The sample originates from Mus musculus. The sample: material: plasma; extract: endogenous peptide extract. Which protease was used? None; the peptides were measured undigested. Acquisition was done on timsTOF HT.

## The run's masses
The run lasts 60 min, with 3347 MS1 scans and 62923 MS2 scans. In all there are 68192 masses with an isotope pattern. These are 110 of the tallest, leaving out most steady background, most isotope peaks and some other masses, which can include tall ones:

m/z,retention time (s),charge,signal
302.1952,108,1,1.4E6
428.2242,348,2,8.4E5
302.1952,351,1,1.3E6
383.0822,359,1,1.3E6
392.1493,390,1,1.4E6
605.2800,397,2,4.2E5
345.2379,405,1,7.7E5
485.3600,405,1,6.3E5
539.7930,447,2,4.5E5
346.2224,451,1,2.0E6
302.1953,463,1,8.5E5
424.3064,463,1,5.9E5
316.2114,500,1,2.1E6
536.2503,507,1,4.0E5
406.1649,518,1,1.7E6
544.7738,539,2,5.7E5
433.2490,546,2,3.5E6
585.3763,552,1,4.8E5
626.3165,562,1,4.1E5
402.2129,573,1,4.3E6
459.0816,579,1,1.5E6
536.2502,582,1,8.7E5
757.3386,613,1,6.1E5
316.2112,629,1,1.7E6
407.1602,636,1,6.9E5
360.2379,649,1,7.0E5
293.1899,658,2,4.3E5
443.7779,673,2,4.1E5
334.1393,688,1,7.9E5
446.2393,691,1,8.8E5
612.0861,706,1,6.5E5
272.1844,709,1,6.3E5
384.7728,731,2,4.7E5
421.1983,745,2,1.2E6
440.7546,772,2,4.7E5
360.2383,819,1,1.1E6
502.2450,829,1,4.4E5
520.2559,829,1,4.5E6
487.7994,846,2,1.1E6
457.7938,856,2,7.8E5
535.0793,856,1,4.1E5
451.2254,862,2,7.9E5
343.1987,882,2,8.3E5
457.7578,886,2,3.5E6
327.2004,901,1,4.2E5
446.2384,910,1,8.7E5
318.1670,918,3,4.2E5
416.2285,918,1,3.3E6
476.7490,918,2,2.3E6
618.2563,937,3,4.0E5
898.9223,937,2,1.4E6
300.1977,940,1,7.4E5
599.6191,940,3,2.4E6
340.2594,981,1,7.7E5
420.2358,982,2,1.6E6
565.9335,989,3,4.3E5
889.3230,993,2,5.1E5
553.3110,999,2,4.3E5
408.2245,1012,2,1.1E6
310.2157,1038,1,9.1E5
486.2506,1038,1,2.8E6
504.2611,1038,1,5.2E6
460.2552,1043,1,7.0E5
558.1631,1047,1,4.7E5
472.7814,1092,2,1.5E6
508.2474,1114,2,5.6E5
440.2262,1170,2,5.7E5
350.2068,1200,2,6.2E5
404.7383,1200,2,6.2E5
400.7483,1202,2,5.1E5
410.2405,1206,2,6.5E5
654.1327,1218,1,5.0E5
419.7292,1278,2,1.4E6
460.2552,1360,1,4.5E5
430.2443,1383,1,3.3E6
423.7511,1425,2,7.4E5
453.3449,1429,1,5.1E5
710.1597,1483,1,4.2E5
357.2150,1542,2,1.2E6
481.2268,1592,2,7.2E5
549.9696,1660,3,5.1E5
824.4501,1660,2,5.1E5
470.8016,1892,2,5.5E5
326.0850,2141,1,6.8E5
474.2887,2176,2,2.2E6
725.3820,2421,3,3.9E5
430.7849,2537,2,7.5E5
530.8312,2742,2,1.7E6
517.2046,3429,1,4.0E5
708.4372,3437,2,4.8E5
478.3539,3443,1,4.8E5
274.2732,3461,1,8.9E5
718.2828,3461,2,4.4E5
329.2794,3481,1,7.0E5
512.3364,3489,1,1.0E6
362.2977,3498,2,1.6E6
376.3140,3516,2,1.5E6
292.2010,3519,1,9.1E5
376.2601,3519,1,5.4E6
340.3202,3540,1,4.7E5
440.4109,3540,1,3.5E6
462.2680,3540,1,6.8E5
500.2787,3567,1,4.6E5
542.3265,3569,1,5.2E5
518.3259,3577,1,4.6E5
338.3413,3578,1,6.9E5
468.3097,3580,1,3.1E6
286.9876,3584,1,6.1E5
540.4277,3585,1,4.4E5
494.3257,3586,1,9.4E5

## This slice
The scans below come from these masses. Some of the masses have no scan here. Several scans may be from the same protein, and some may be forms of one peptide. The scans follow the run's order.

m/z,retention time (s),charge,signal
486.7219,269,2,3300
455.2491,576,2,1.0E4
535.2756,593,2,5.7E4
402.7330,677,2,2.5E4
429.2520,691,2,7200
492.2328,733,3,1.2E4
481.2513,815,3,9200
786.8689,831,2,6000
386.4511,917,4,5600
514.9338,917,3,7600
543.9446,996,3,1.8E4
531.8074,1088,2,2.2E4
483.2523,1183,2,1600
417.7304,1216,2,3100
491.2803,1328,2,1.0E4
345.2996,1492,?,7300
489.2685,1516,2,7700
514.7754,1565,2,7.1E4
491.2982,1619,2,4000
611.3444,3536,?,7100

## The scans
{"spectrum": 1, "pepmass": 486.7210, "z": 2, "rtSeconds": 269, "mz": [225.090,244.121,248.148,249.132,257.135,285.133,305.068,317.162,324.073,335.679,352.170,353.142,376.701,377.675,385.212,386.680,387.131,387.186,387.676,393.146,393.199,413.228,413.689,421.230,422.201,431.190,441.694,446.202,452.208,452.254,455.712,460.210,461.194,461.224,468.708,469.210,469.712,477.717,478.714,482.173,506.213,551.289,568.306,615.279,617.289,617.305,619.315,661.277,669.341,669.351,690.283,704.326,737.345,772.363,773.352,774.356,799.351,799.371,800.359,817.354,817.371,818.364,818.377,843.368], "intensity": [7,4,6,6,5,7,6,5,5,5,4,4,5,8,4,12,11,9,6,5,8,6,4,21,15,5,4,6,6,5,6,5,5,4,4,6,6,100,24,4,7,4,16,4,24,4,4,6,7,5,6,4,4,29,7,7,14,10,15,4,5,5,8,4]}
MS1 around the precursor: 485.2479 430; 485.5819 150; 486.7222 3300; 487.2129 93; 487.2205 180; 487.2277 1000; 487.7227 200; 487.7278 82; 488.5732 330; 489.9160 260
Peptide: EACTFHKH [high, 98%]
Protein: Serotransferrin (Tf, Q921I1)
Fragment ions:
  477.717 precursor-H2O 2+
  772.363 y6
  421.230 y3
  568.306 y4
  422.201 y7 2+
  800.359 b7-NH3
  799.351 b7-H2O
  386.680 y6 2+
  387.131 b4-H2O
  377.675 y6-H2O 2+
  413.228 int. FHK
  817.371 b7
  669.351 y5
  413.689 y7-NH3 2+

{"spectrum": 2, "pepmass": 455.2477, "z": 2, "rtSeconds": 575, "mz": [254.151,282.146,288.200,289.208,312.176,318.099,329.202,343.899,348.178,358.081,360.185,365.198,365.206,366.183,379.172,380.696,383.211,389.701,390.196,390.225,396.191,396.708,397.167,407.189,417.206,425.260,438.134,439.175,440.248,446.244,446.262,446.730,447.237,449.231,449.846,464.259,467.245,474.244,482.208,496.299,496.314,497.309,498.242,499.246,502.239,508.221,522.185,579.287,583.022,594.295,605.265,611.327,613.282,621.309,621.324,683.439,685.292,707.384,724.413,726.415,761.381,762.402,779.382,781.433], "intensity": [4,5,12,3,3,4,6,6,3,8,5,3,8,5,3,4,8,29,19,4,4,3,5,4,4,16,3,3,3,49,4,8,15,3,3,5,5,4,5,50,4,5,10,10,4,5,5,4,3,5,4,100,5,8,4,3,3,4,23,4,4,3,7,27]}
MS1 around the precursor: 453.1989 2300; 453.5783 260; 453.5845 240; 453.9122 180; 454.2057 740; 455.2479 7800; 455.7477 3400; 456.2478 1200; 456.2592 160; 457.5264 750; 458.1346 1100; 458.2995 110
Peptide: QGIDAHRI [high, 99%]
Protein: FGGY carbohydrate kinase domain-containing protein (Fggy, A2AJL3)
Fragment ions:
  611.327 y5
  496.299 y4
  446.244 precursor-H2O 2+
  389.701 b7 2+
  781.433 y7
  724.413 y6
  425.260 y3
  288.200 y2
  446.730 precursor-NH3 2+
  365.206 int. AHR
  282.146 b3-NH3
  397.167 b4-NH3
  594.295 y5-NH3
  605.265 b6-NH3
  707.384 y6-NH3
  396.191 b4-H2O
  380.696 b7-H2O 2+
  761.381 b7-NH3

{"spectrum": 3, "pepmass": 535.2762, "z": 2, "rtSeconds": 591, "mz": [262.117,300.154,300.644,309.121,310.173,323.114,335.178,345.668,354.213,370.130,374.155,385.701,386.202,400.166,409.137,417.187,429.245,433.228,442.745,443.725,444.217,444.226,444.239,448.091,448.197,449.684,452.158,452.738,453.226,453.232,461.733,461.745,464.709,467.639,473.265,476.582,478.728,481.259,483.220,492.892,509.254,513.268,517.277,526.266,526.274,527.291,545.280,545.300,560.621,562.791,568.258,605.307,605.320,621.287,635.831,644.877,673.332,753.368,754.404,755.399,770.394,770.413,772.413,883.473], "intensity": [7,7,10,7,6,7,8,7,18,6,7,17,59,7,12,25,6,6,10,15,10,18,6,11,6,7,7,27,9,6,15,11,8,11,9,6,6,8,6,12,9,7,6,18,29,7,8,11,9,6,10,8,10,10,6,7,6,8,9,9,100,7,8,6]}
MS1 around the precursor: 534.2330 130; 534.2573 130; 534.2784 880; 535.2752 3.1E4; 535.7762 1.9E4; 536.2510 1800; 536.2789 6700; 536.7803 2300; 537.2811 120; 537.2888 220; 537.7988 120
Peptide: EGLPQKHNF [high, 99%]
Protein: Afamin (Afm, O89020)
Fragment ions:
  770.394 y6
  452.738 b8 2+
  417.187 y3
  444.226 b8-NH3 2+
  354.213 int. PQK
  526.266 precursor-H2O 2+
  385.701 y6 2+
  443.725 b8-H2O 2+
  545.280 y4
  753.368 y6-NH3
  772.413 b7-H2O
  400.166 y3-NH3
  262.117 y2-H2O
  300.154 b3
  883.473 y7
  673.332 y5

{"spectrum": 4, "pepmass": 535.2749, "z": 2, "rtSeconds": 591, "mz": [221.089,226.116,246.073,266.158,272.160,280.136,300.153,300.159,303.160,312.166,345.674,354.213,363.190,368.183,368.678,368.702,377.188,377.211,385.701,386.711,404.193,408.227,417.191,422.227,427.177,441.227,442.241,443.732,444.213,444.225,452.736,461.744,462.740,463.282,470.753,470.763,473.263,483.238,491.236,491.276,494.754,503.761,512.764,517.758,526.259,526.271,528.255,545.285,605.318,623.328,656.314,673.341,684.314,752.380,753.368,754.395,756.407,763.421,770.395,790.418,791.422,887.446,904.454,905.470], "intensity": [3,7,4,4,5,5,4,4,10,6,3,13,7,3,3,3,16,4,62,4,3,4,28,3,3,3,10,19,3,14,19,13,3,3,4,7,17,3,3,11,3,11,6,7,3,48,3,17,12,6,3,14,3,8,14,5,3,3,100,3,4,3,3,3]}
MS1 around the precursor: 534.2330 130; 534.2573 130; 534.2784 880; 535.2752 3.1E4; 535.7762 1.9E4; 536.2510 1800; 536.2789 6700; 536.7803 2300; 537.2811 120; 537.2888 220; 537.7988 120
Same precursor as scan 3 and at about the same time. Shared peaks include scan 3's b3, b8 2+, y3, y4, y5, y6 and y6 2+.
Peptide: EGLPQKHNF [high, 99%]
Protein: Afamin (Afm, O89020)
Fragment ions:
  770.395 y6
  385.701 y6 2+
  526.271 precursor-H2O 2+
  417.191 y3
  452.736 b8 2+
  443.732 b8-H2O 2+
  545.285 y4
  377.188 y6-NH3 2+
  753.368 y6-NH3
  673.341 y5
  444.225 b8-NH3 2+
  354.213 int. PQK
  605.318 int. PQKHN
  442.241 y7 2+
  226.116 int. PQ
  272.160 a3
  470.753 y8 2+
  300.153 b3
  386.711 b7-H2O 2+
  266.158 int. KH
  790.418 b7
  887.446 b8-NH3
  528.255 y4-NH3
  656.314 y5-NH3
  904.454 b8

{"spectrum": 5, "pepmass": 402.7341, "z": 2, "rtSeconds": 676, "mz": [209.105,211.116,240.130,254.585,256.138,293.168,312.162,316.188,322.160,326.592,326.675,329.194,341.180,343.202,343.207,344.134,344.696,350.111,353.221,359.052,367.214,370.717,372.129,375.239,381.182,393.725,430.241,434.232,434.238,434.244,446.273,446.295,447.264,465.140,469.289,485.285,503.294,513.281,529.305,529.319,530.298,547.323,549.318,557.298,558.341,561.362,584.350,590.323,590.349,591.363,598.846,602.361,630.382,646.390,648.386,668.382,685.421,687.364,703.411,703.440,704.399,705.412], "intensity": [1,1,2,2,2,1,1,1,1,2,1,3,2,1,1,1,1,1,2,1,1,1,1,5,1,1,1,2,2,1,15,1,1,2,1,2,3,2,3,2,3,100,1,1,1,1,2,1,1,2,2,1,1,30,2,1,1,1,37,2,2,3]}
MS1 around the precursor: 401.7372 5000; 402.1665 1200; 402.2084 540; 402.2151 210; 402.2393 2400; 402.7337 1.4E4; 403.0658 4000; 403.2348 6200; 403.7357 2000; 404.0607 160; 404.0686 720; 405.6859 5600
Peptide: TGVTARSL [fairly high, 95%]
Protein: FGGY carbohydrate kinase domain-containing protein (Fggy, A2AJL3)
Fragment ions:
  547.323 y5
  703.411 y7
  646.390 y6
  446.273 y4
  375.239 y3
  329.194 int. TAR
  530.298 y5-NH3
  341.180 b4-H2O
  393.725 precursor-H2O 2+
  343.202 y7-H2O 2+

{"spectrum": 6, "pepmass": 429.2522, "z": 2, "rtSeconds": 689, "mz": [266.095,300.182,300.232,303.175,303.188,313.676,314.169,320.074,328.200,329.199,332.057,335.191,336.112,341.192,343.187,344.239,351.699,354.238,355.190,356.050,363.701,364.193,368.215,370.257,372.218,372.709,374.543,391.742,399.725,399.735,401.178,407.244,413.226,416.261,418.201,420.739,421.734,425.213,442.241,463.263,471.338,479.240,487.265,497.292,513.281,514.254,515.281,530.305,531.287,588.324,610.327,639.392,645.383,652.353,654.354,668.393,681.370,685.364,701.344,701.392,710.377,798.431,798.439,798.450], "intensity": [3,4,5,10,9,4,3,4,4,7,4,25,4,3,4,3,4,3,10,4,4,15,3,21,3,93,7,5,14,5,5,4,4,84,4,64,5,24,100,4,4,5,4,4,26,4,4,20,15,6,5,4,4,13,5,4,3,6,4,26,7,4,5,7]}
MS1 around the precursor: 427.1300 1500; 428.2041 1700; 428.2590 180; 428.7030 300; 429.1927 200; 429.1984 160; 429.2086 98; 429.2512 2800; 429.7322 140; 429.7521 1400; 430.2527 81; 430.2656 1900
Peptide: RGLDARGL [fairly high, 85%]; else RLGDAVRA [very low, 15%]
Protein: Cleavage stimulation factor subunit 2 (Cstf2, Q8BIQ5)
Fragment ions, taking the likeliest candidate:
  442.241 b4
  416.261 y4
  420.739 precursor-NH3 2+
  701.392 y7
  513.281 b5
  335.191 b6 2+
  425.213 b4-NH3
  531.287 y5
  652.353 b6-NH3
  355.190 b7-NH3 2+
  328.200 y3-NH3
  363.701 b7 2+
  514.254 y5-NH3

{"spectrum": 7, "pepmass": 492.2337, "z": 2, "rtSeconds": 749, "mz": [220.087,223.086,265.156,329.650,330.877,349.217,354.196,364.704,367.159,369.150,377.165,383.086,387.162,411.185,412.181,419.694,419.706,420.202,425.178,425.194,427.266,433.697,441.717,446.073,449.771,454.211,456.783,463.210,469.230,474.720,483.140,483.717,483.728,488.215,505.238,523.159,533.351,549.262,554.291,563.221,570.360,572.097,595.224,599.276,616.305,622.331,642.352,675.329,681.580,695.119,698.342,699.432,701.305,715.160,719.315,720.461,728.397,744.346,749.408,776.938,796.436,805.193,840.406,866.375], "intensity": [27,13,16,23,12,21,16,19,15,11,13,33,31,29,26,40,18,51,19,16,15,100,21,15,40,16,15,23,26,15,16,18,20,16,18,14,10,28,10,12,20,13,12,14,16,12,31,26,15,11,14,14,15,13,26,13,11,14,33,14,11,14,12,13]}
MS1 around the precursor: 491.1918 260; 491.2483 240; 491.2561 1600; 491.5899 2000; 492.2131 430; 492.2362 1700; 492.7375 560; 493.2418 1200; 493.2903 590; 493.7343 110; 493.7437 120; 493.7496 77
Peptide: RDDTKCFV [medium, 80%]; else something unlisted [very low, 20%]
Protein: Serotransferrin (Tf, Q921I1), if the peptide is right
Fragment ions:
  433.697 b7 2+
  387.162 b3
  719.315 b6
  425.178 b7-NH3 2+
  483.717 precursor-NH3 2+
  616.305 b5
  265.156 y2
  488.215 b4
  701.305 b6-H2O
  599.276 b5-NH3
  866.375 b7
  369.150 b3-H2O

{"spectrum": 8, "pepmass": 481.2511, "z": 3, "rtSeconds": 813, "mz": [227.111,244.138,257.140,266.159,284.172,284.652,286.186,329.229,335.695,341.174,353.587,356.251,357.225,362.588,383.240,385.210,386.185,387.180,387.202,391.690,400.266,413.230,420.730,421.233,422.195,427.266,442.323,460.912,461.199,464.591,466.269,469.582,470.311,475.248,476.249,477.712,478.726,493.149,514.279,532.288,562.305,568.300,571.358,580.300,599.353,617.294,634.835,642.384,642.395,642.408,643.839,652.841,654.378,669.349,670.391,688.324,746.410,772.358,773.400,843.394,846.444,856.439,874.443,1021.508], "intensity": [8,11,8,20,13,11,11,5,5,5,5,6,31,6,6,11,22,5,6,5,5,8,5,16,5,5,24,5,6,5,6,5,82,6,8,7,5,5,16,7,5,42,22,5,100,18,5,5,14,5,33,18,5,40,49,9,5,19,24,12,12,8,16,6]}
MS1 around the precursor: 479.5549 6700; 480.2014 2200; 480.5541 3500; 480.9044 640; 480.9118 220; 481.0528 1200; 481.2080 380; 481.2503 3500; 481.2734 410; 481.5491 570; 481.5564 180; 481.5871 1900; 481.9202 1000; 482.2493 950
Relative to scan 1, this peptide measures about 469.30 Da heavier. The peaks in common include that scan's y3, y4, y5, y6 and y7 2+.
Peptide: SRLLEACTFHKH [high, 99%]
Protein: Serotransferrin (Tf, Q921I1)
Fragment ions:
  599.353 b5
  470.311 b4
  670.391 b6
  568.300 y4
  669.349 y5
  643.839 b11 2+
  357.225 b3
  773.400 b7
  386.185 int. TFH
  571.358 a5
  266.159 y2-H2O
  772.358 y6
  421.233 y3
  514.279 int. TFHK
  874.443 b8
  642.395 a6
  284.172 y2
  843.394 y7
  244.138 b2
  284.652 y4 2+
  413.230 int. FHK
  856.439 b8-H2O
  227.111 b2-NH3
  477.712 y8-H2O 2+
  475.248 precursor-H2O 3+
  387.202 b7 2+
  1021.508 b9
  335.695 b6 2+
  329.229 a3
  422.195 y7 2+
  634.835 b11-H2O 2+

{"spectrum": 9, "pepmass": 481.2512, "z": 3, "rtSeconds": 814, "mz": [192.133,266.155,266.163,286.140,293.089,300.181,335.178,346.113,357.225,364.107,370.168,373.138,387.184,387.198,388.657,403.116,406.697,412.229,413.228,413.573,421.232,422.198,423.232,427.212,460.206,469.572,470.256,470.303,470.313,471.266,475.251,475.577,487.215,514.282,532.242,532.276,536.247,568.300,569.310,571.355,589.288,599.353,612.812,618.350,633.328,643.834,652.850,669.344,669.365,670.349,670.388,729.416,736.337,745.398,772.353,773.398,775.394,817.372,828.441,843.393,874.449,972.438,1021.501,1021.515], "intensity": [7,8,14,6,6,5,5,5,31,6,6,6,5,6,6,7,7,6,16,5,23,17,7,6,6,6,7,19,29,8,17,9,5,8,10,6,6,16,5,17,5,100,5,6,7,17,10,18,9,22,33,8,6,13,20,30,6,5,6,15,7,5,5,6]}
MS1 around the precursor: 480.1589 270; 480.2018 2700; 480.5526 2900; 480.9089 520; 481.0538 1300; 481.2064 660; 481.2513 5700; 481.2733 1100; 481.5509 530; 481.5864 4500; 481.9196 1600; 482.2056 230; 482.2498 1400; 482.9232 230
Same precursor as scan 8 and at about the same time. Recurring here: that scan's b9, b11 2+, y3, y4, y5, y6, y7 and y7 2+.
Peptide: SRLLEACTFHKH [high, 99%]
Protein: Serotransferrin (Tf, Q921I1)
Fragment ions:
  599.353 b5
  670.388 b6
  357.225 b3
  773.398 b7
  470.313 b4
  421.232 y3
  772.353 y6
  669.344 y5
  422.198 y7 2+
  643.834 b11 2+
  571.355 a5
  475.251 precursor-H2O 3+
  568.300 y4
  413.228 int. FHK
  843.393 y7
  266.163 y2-H2O
  745.398 a7
  475.577 precursor-NH3 3+
  514.282 int. TFHK
  874.449 b8
  387.198 b7 2+
  1021.515 b9
  335.178 y5 2+
  300.181 b5 2+
  972.438 y8

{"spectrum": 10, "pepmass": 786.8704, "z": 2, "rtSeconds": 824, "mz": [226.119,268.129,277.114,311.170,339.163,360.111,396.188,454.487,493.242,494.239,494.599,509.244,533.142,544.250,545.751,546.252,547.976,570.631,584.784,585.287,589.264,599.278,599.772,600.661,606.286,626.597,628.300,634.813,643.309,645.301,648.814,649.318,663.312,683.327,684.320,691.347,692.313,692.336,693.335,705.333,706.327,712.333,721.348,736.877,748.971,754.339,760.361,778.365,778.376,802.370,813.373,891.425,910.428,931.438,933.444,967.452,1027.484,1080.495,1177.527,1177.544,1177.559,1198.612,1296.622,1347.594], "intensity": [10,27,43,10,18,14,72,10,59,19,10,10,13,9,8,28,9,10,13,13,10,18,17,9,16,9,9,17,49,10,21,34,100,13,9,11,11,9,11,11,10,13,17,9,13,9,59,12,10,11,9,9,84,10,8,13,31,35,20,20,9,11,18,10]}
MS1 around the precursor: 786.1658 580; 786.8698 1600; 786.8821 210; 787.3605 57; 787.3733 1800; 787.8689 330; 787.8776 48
Peptide: unassigned

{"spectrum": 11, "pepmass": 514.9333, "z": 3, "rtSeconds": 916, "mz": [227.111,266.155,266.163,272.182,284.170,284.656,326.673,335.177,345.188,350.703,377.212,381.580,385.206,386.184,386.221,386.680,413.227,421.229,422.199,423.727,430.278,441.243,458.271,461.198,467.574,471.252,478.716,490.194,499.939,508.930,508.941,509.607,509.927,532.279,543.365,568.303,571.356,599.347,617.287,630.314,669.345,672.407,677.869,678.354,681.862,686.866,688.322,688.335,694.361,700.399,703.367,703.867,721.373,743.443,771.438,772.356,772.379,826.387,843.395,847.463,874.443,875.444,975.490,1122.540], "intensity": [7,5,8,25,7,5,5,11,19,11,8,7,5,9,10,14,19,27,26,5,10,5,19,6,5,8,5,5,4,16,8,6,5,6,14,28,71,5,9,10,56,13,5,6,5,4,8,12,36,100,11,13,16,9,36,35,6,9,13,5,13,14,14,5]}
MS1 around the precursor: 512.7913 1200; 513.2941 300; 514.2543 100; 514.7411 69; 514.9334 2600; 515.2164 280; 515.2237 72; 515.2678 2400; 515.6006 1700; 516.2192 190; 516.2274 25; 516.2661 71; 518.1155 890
Relative to scan 9, this peptide measures about 101.05 Da heavier. Shared peaks include that scan's y3, y4, y5, y5 2+, y6, y7 and y7 2+. Shifted by that mass, divided by the ion's charge: that scan's b3 to 458.271 (b4 here), b4 to 571.356 (b5 here), b5 to 700.399 (b6 here), b5 2+ to 350.703 (b6 2+ here), b6 to 771.438 (b7 here).
Peptide: TSRLLEACTFHKH [high, 99%]
Protein: Serotransferrin (Tf, Q921I1)
Fragment ions:
  700.399 b6
  571.356 b5
  669.345 y5
  694.361 b12 2+
  771.438 b7
  772.356 y6
  568.303 y4
  421.229 y3
  422.199 y7 2+
  458.271 b4
  413.227 int. FHK
  345.188 b3
  508.930 precursor-H2O 3+
  721.373 y12 2+
  543.365 a5
  875.444 b8 iso1
  975.490 b9
  386.680 y6 2+
  843.395 y7
  874.443 b8
  672.407 a6
  350.703 b6 2+
  335.177 y5 2+
  430.278 a4
  630.314 b11 2+
  386.221 b7 2+
  386.184 int. TFH
  743.443 a7
  377.212 b7-H2O 2+
  266.163 y2-H2O
  284.170 y2
  441.243 b4-NH3
  284.656 y4 2+

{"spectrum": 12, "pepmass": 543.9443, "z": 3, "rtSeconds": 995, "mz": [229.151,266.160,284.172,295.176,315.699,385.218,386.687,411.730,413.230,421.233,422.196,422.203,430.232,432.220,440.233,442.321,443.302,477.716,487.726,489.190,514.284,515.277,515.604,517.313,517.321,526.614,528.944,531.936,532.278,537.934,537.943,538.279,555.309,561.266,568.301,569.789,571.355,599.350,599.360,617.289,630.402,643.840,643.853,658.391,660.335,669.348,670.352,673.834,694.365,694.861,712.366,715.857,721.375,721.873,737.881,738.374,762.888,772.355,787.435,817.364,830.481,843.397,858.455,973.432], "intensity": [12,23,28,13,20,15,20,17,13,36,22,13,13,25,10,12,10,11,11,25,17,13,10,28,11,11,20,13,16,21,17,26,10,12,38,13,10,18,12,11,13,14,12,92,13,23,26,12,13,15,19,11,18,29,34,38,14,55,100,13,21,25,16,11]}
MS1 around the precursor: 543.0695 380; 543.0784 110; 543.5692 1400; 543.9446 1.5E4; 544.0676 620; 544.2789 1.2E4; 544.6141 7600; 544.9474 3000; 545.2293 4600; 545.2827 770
Compared with scan 11, the neutral mass is about 87.03 Da heavier. Recurring here: scan 11's y3, y4, y5, y6, y6 2+, y7, y7 2+ and y12 2+. Moved by the same mass, divided by the ion's charge: that scan's b3 to 432.220 (b4 here), b5 to 658.391 (b6 here), b6 to 787.435 (b7 here), b11 2+ to 673.834 (b12 2+ here), b12 2+ to 737.881 (b13 2+ here).
Peptide: STSRLLEACTFHKH [high, 99%]
Protein: Serotransferrin (Tf, Q921I1)
Fragment ions:
  787.435 b7
  658.391 b6
  772.355 y6
  568.301 y4
  421.233 y3
  737.881 b13 2+
  721.873 y12 2+ iso1
  284.172 y2
  538.279 precursor-H2O 3+ iso1
  489.190 int. CTFH
  843.397 y7
  432.220 b4
  669.348 y5
  266.160 y2-H2O
  386.687 y6 2+
  712.366 y12-H2O 2+
  721.375 y12 2+
  537.943 precursor-H2O 3+
  385.218 b7-H2O 2+
  762.888 y13-H2O 2+
  413.230 int. FHK
  422.203 y7 2+
  673.834 b12 2+
  477.716 y8-H2O 2+

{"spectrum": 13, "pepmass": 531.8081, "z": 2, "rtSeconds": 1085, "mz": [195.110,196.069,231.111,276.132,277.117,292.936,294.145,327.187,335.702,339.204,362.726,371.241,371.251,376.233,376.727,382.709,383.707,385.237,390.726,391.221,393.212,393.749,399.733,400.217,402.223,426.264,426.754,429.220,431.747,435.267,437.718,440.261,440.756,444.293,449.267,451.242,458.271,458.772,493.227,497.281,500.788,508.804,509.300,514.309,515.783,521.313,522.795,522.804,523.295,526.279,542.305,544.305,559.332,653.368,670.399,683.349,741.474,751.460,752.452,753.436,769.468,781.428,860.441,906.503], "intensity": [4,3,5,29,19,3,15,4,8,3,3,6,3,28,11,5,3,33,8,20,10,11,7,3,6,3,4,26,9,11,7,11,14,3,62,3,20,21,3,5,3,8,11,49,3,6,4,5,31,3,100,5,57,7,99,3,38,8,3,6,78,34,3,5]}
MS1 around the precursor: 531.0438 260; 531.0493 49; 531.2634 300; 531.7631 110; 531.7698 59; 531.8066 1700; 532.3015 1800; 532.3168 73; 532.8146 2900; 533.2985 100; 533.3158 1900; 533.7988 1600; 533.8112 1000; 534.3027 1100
Peptide: RGTNLKVQF [high, 99%]
Protein: Phospholipase A1 member A (Pla1a, Q8VI78)
Fragment ions:
  542.305 b5
  670.399 b6
  769.468 b7
  449.267 b8 2+
  514.309 a5
  741.474 a7
  385.237 b7 2+
  523.295 precursor-NH3 2+
  276.132 y2-H2O
  376.233 b7-H2O 2+
  429.220 b4
  277.117 y2-NH3
  294.145 y2
  440.756 b8-NH3 2+
  440.261 b8-H2O 2+
  376.727 b7-NH3 2+
  393.212 y3
  335.702 b6 2+
  751.460 b7-H2O
  653.368 b6-NH3
  521.313 y4
  522.804 precursor-H2O 2+
  906.503 y8
  327.187 b6-NH3 2+

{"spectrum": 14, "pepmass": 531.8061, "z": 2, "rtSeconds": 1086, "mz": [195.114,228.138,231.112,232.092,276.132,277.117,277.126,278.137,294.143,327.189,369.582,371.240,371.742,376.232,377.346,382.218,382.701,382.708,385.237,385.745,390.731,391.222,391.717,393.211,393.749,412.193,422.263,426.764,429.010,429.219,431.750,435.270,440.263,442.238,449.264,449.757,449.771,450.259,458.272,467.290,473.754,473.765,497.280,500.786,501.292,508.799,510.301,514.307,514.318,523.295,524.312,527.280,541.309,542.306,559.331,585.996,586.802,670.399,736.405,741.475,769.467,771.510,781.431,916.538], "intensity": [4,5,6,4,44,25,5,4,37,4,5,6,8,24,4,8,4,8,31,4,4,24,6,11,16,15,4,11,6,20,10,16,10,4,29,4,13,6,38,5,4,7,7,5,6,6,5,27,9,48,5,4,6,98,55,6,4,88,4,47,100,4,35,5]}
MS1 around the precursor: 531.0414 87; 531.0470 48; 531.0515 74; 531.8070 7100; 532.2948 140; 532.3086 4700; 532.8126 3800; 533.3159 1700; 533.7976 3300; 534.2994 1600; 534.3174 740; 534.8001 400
Same precursor as scan 13 and at about the same time. Shared peaks include scan 13's b4, b5, b6, b7, b7 2+, b8 2+, y2 and y3.
Peptide: RGTNLKVQF [high, 99%]
Protein: Phospholipase A1 member A (Pla1a, Q8VI78)
Fragment ions:
  769.467 b7
  542.306 b5
  670.399 b6
  523.295 precursor-NH3 2+
  741.475 a7
  276.132 y2-H2O
  294.143 y2
  385.237 b7 2+
  449.264 b8 2+
  514.307 a5
  277.117 y2-NH3
  376.232 b7-H2O 2+
  429.219 b4
  412.193 b4-NH3
  393.211 y3
  440.263 b8-H2O 2+
  327.189 b6-NH3 2+

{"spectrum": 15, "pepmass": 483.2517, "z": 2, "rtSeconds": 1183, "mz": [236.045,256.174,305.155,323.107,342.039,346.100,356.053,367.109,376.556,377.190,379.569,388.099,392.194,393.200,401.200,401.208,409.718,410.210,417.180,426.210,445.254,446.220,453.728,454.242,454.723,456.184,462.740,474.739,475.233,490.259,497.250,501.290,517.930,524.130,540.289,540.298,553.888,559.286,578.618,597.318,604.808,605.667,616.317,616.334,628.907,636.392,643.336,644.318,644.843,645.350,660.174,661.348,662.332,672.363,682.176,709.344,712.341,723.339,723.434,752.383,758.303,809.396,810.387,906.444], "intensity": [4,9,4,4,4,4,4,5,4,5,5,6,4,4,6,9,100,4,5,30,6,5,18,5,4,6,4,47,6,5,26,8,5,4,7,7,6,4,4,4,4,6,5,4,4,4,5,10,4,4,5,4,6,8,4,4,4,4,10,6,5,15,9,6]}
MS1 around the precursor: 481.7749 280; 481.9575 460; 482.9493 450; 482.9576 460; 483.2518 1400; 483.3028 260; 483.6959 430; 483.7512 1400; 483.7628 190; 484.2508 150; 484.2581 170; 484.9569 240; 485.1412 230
Peptide: RGPDAFRF [fairly high, 90%]
Protein: Asparagine synthetase [glutamine-hydrolyzing] (Asns, Q61024)
Fragment ions:
  474.739 precursor-NH3 2+
  426.210 b4
  497.250 b5
  809.396 y7
  644.318 b6
  540.289 y4
  752.383 y6
  305.155 y2-NH3
  392.194 b7-NH3 2+

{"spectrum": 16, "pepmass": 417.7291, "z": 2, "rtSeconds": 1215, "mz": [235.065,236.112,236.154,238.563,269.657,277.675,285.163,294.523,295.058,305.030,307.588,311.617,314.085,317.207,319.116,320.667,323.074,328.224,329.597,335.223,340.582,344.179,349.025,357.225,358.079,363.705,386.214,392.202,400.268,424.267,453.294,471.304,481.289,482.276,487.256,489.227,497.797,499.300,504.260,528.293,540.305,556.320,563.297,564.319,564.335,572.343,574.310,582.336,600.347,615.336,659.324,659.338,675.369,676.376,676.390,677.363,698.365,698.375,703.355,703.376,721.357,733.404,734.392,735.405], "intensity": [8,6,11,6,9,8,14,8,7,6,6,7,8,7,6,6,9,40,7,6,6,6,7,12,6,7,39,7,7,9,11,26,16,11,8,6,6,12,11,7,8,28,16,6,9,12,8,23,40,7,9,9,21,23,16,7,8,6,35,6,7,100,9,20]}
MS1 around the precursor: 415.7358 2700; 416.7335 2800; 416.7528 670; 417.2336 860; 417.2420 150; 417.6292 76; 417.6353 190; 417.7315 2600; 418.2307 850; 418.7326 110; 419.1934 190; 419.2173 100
Peptide: TGARLTCL [high, 99%]
Protein: p21-activated protein kinase-interacting protein 1 (Pak1ip1, Q9DCE5)
Fragment ions:
  733.404 y7
  600.347 b6
  386.214 b4
  703.355 b7
  471.304 a5
  582.336 b6-H2O
  676.376 y6
  481.289 b5-H2O
  499.300 b5
  482.276 b5-NH3

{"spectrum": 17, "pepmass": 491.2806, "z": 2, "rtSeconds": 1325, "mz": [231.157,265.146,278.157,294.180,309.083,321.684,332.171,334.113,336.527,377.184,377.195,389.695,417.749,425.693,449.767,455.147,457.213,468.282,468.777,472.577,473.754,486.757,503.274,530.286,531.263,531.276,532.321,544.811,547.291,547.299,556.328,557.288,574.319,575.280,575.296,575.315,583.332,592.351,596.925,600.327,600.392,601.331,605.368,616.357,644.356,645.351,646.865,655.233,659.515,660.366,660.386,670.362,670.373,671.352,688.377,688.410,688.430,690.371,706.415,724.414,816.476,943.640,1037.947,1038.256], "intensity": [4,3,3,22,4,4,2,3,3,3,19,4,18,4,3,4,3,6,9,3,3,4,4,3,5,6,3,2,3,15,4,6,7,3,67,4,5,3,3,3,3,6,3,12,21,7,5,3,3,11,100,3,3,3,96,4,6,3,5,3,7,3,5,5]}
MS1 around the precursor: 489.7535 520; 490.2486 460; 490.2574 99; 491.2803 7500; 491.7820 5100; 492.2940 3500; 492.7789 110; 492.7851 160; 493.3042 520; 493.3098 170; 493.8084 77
Peptide: RGYPTIKF [fairly high, 85%]; else RGYPTLKF [very low, 5%]
Protein: Protein disulfide-isomerase (P4hb, P09103) (or a close relative)
Fragment ions, taking the likeliest candidate:
  660.386 a6
  688.377 b6
  575.296 b5
  294.180 y2
  377.195 b3
  547.299 a5
  816.476 b7
  557.288 b5-H2O
  671.352 b6-NH3
  605.368 y5

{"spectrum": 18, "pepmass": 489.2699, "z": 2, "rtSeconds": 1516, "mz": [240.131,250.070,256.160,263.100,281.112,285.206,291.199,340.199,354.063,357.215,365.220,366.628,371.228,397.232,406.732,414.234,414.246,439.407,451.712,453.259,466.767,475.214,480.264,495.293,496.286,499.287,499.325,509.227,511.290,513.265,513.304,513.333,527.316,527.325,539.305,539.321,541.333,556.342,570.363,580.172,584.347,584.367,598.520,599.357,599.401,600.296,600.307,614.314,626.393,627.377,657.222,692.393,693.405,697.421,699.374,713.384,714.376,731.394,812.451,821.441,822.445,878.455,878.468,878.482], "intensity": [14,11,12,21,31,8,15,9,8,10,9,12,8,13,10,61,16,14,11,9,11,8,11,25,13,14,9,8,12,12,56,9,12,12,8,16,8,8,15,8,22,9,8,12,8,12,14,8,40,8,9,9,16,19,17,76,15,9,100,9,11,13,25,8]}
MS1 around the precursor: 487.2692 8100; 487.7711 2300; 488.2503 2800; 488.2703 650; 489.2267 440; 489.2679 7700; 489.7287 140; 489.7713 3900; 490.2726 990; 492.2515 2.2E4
Peptide: VGEKVIADF [high, 99%]
Protein: Aprataxin (Aptx, Q7TQC5)
Fragment ions:
  812.451 b8
  414.234 b4
  513.304 b5
  626.393 b6
  281.112 y2
  495.293 b5-H2O
  878.468 y8
  263.100 y2-H2O
  697.421 b7
  496.286 b5-NH3
  480.264 precursor-H2O 2+
  406.732 b8 2+
  357.215 int. EKV
  821.441 y7
  692.393 y6

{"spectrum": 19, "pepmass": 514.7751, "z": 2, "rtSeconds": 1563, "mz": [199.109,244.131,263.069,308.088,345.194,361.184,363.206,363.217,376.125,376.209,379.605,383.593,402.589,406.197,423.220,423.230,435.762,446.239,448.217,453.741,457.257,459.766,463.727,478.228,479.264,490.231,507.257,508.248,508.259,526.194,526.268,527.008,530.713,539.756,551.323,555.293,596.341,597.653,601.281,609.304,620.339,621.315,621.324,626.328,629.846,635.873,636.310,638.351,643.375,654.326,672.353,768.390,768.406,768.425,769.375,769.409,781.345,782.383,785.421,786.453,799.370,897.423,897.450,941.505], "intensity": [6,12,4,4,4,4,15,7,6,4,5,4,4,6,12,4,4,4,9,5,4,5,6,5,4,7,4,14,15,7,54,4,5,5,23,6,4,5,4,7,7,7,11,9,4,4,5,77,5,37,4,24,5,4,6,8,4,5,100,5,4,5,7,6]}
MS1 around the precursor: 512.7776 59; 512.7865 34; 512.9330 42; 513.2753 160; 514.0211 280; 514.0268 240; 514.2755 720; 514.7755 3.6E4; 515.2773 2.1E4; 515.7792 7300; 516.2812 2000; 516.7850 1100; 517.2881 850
Peptide: SGVFSKYQL [high, 99%]
Protein: Protein disulfide-isomerase (P4hb, P09103)
Fragment ions:
  785.421 y6
  638.351 y5
  526.268 int. FSKY
  768.390 y6-NH3
  551.323 y4
  363.206 int. FSK
  423.220 y3
  244.131 b3
  621.324 y5-NH3
  620.339 y5-H2O
  897.450 b8
  769.375 b7
  406.197 y3-NH3
  941.505 y8
  478.228 b5
  345.194 int. FSK-H2O
  507.257 int. SKYQ

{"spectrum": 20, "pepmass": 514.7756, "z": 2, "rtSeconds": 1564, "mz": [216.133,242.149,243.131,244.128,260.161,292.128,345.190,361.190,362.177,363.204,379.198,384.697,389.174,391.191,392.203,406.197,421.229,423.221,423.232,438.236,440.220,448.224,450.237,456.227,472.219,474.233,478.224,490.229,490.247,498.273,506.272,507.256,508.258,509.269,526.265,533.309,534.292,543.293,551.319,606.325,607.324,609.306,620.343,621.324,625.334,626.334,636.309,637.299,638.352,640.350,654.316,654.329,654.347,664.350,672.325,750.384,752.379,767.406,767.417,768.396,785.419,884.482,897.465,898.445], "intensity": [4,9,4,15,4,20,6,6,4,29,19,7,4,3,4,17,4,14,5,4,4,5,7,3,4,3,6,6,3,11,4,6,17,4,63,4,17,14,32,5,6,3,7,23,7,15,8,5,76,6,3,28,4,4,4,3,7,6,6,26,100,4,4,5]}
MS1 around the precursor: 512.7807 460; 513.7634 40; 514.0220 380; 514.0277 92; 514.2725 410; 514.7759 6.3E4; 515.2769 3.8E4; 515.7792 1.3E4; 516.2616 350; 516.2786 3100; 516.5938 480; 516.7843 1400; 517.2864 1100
Same precursor as scan 19 and at about the same time. Recurring here: that scan's b3, b5, y3, y4, y5 and y6.
Peptide: SGVFSKYQL [high, 99%]
Protein: Protein disulfide-isomerase (P4hb, P09103)
Fragment ions:
  785.419 y6
  638.352 y5
  526.265 int. FSKY
  551.319 y4
  363.204 a4
  768.396 y6-NH3
  621.324 y5-NH3
  292.128 int. YQ
  379.198 int. SKY
  534.292 y4-NH3
  406.197 y3-NH3
  244.128 b3
  423.221 y3
  242.149 y2-H2O
  620.343 y5-H2O
  384.697 y6-NH3 2+
  507.256 int. SKYQ
  767.406 y6-H2O
  478.224 b5
  606.325 b6
  243.131 y2-NH3
  216.133 a3
  260.161 y2
  440.220 b8-H2O 2+
  884.482 y7
  533.309 y4-H2O
  391.191 b4

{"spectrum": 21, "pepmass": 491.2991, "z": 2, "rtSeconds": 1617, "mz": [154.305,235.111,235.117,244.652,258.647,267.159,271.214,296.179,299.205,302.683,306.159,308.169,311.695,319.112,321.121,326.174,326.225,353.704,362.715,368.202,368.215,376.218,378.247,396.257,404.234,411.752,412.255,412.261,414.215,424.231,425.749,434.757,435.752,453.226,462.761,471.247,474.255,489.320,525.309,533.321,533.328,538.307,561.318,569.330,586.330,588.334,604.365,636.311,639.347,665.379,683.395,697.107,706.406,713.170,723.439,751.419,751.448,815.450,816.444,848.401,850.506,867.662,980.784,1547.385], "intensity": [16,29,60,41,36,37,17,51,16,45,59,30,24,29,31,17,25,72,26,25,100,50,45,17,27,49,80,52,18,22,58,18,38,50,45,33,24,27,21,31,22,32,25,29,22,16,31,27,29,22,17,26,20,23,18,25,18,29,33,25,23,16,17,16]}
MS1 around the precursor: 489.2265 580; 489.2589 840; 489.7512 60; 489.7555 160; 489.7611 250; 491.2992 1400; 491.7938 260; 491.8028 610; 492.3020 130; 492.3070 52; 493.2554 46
Peptide: KGIPHAFVL [high, 99%]
Protein: Lipid droplet-associated hydrolase (Ldah, Q8BVA5)
Fragment ions:
  425.749 b8 2+
  376.218 b7 2+
  453.226 int. PHAF
  302.683 b6 2+
  378.247 b4-H2O
  267.159 b5 2+
  258.647 b5-NH3 2+
  533.321 b5
  604.365 b6
  751.419 b7
  850.506 b8
  586.330 y5
  271.214 a3
  396.257 b4
  683.395 y6
  299.205 b3

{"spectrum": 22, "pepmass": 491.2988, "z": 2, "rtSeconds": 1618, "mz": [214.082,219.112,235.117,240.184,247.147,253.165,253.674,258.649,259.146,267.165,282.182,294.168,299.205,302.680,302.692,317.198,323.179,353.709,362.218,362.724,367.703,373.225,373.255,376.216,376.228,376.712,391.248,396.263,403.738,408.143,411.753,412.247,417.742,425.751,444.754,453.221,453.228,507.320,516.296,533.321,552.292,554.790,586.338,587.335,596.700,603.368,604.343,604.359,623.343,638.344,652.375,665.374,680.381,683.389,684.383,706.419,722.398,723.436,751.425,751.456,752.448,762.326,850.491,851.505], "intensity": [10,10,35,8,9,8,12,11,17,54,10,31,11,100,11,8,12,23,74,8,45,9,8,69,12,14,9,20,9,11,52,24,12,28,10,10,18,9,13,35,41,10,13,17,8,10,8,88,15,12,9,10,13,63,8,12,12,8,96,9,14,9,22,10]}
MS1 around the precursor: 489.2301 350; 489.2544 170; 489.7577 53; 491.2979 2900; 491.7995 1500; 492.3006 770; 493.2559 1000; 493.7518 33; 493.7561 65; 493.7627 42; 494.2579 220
Same precursor as scan 21 and at about the same time. The peaks in common include that scan's b6, b6 2+, b7, b7 2+, b8, b8 2+, y5 and y6.
Peptide: KGIPHAFVL [high, 99%]
Protein: Lipid droplet-associated hydrolase (Ldah, Q8BVA5)
Fragment ions:
  302.680 b6 2+
  751.425 b7
  604.359 b6
  376.216 b7 2+
  683.389 y6
  267.165 b5 2+
  367.703 b7-NH3 2+
  552.292 int. PHAFV
  533.321 b5
  235.117 int. PH
  294.168 b6-NH3 2+
  425.751 b8 2+
  850.491 b8
  396.263 b4
  453.228 int. PHAF
  587.335 b6-NH3
  516.296 b5-NH3
  586.338 y5
  258.649 b5-NH3 2+
  299.205 b3
  219.112 int. AF
  282.182 b3-NH3
  723.436 a7

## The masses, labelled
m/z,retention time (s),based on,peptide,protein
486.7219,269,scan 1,EACTFHKH,Tf
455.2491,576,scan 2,QGIDAHRI,Fggy
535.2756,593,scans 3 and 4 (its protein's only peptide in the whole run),EGLPQKHNF,Afm (rests on one peptide)
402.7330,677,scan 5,TGVTARSL,Fggy
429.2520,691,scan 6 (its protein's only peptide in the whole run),RGLDARGL,Cstf2 (rests on one peptide)
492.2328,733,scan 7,RDDTKCFV (uncertain),"Tf, if the peptide is right"
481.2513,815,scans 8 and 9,SRLLEACTFHKH,Tf
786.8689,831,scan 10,unassigned,-
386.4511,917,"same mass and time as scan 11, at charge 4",TSRLLEACTFHKH,Tf
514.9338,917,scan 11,TSRLLEACTFHKH,Tf
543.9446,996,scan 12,STSRLLEACTFHKH,Tf
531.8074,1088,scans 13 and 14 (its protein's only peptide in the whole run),RGTNLKVQF,Pla1a (rests on one peptide)
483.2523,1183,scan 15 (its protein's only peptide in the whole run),RGPDAFRF,Asns (rests on one peptide)
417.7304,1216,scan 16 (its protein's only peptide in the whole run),TGARLTCL,Pak1ip1 (rests on one peptide)
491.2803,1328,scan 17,RGYPTIKF,P4hb (or a close relative)
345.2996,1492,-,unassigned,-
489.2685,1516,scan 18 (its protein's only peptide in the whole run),VGEKVIADF,Aptx (rests on one peptide)
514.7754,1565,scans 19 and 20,SGVFSKYQL,P4hb
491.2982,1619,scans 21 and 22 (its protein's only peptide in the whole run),KGIPHAFVL,Ldah (rests on one peptide)
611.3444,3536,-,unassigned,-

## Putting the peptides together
- Scans 1, 8, 9, 11 and 12: 4 peptides of Serotransferrin (Tf, Q921I1). These scans cover residues 684-697 of its 697 residues. Scan 7 may belong here too.
- Scans 2 and 5: 2 peptides of FGGY carbohydrate kinase domain-containing protein (Fggy, A2AJL3). These scans cover residues 72-79 and 181-188 of its 552 residues.
- Scans 17, 19 and 20: 2 peptides of Protein disulfide-isomerase (P4hb, P09103). These scans cover residues 99-106 and 192-200 of its 509 residues. 1 of the peptides could also come from a close relative.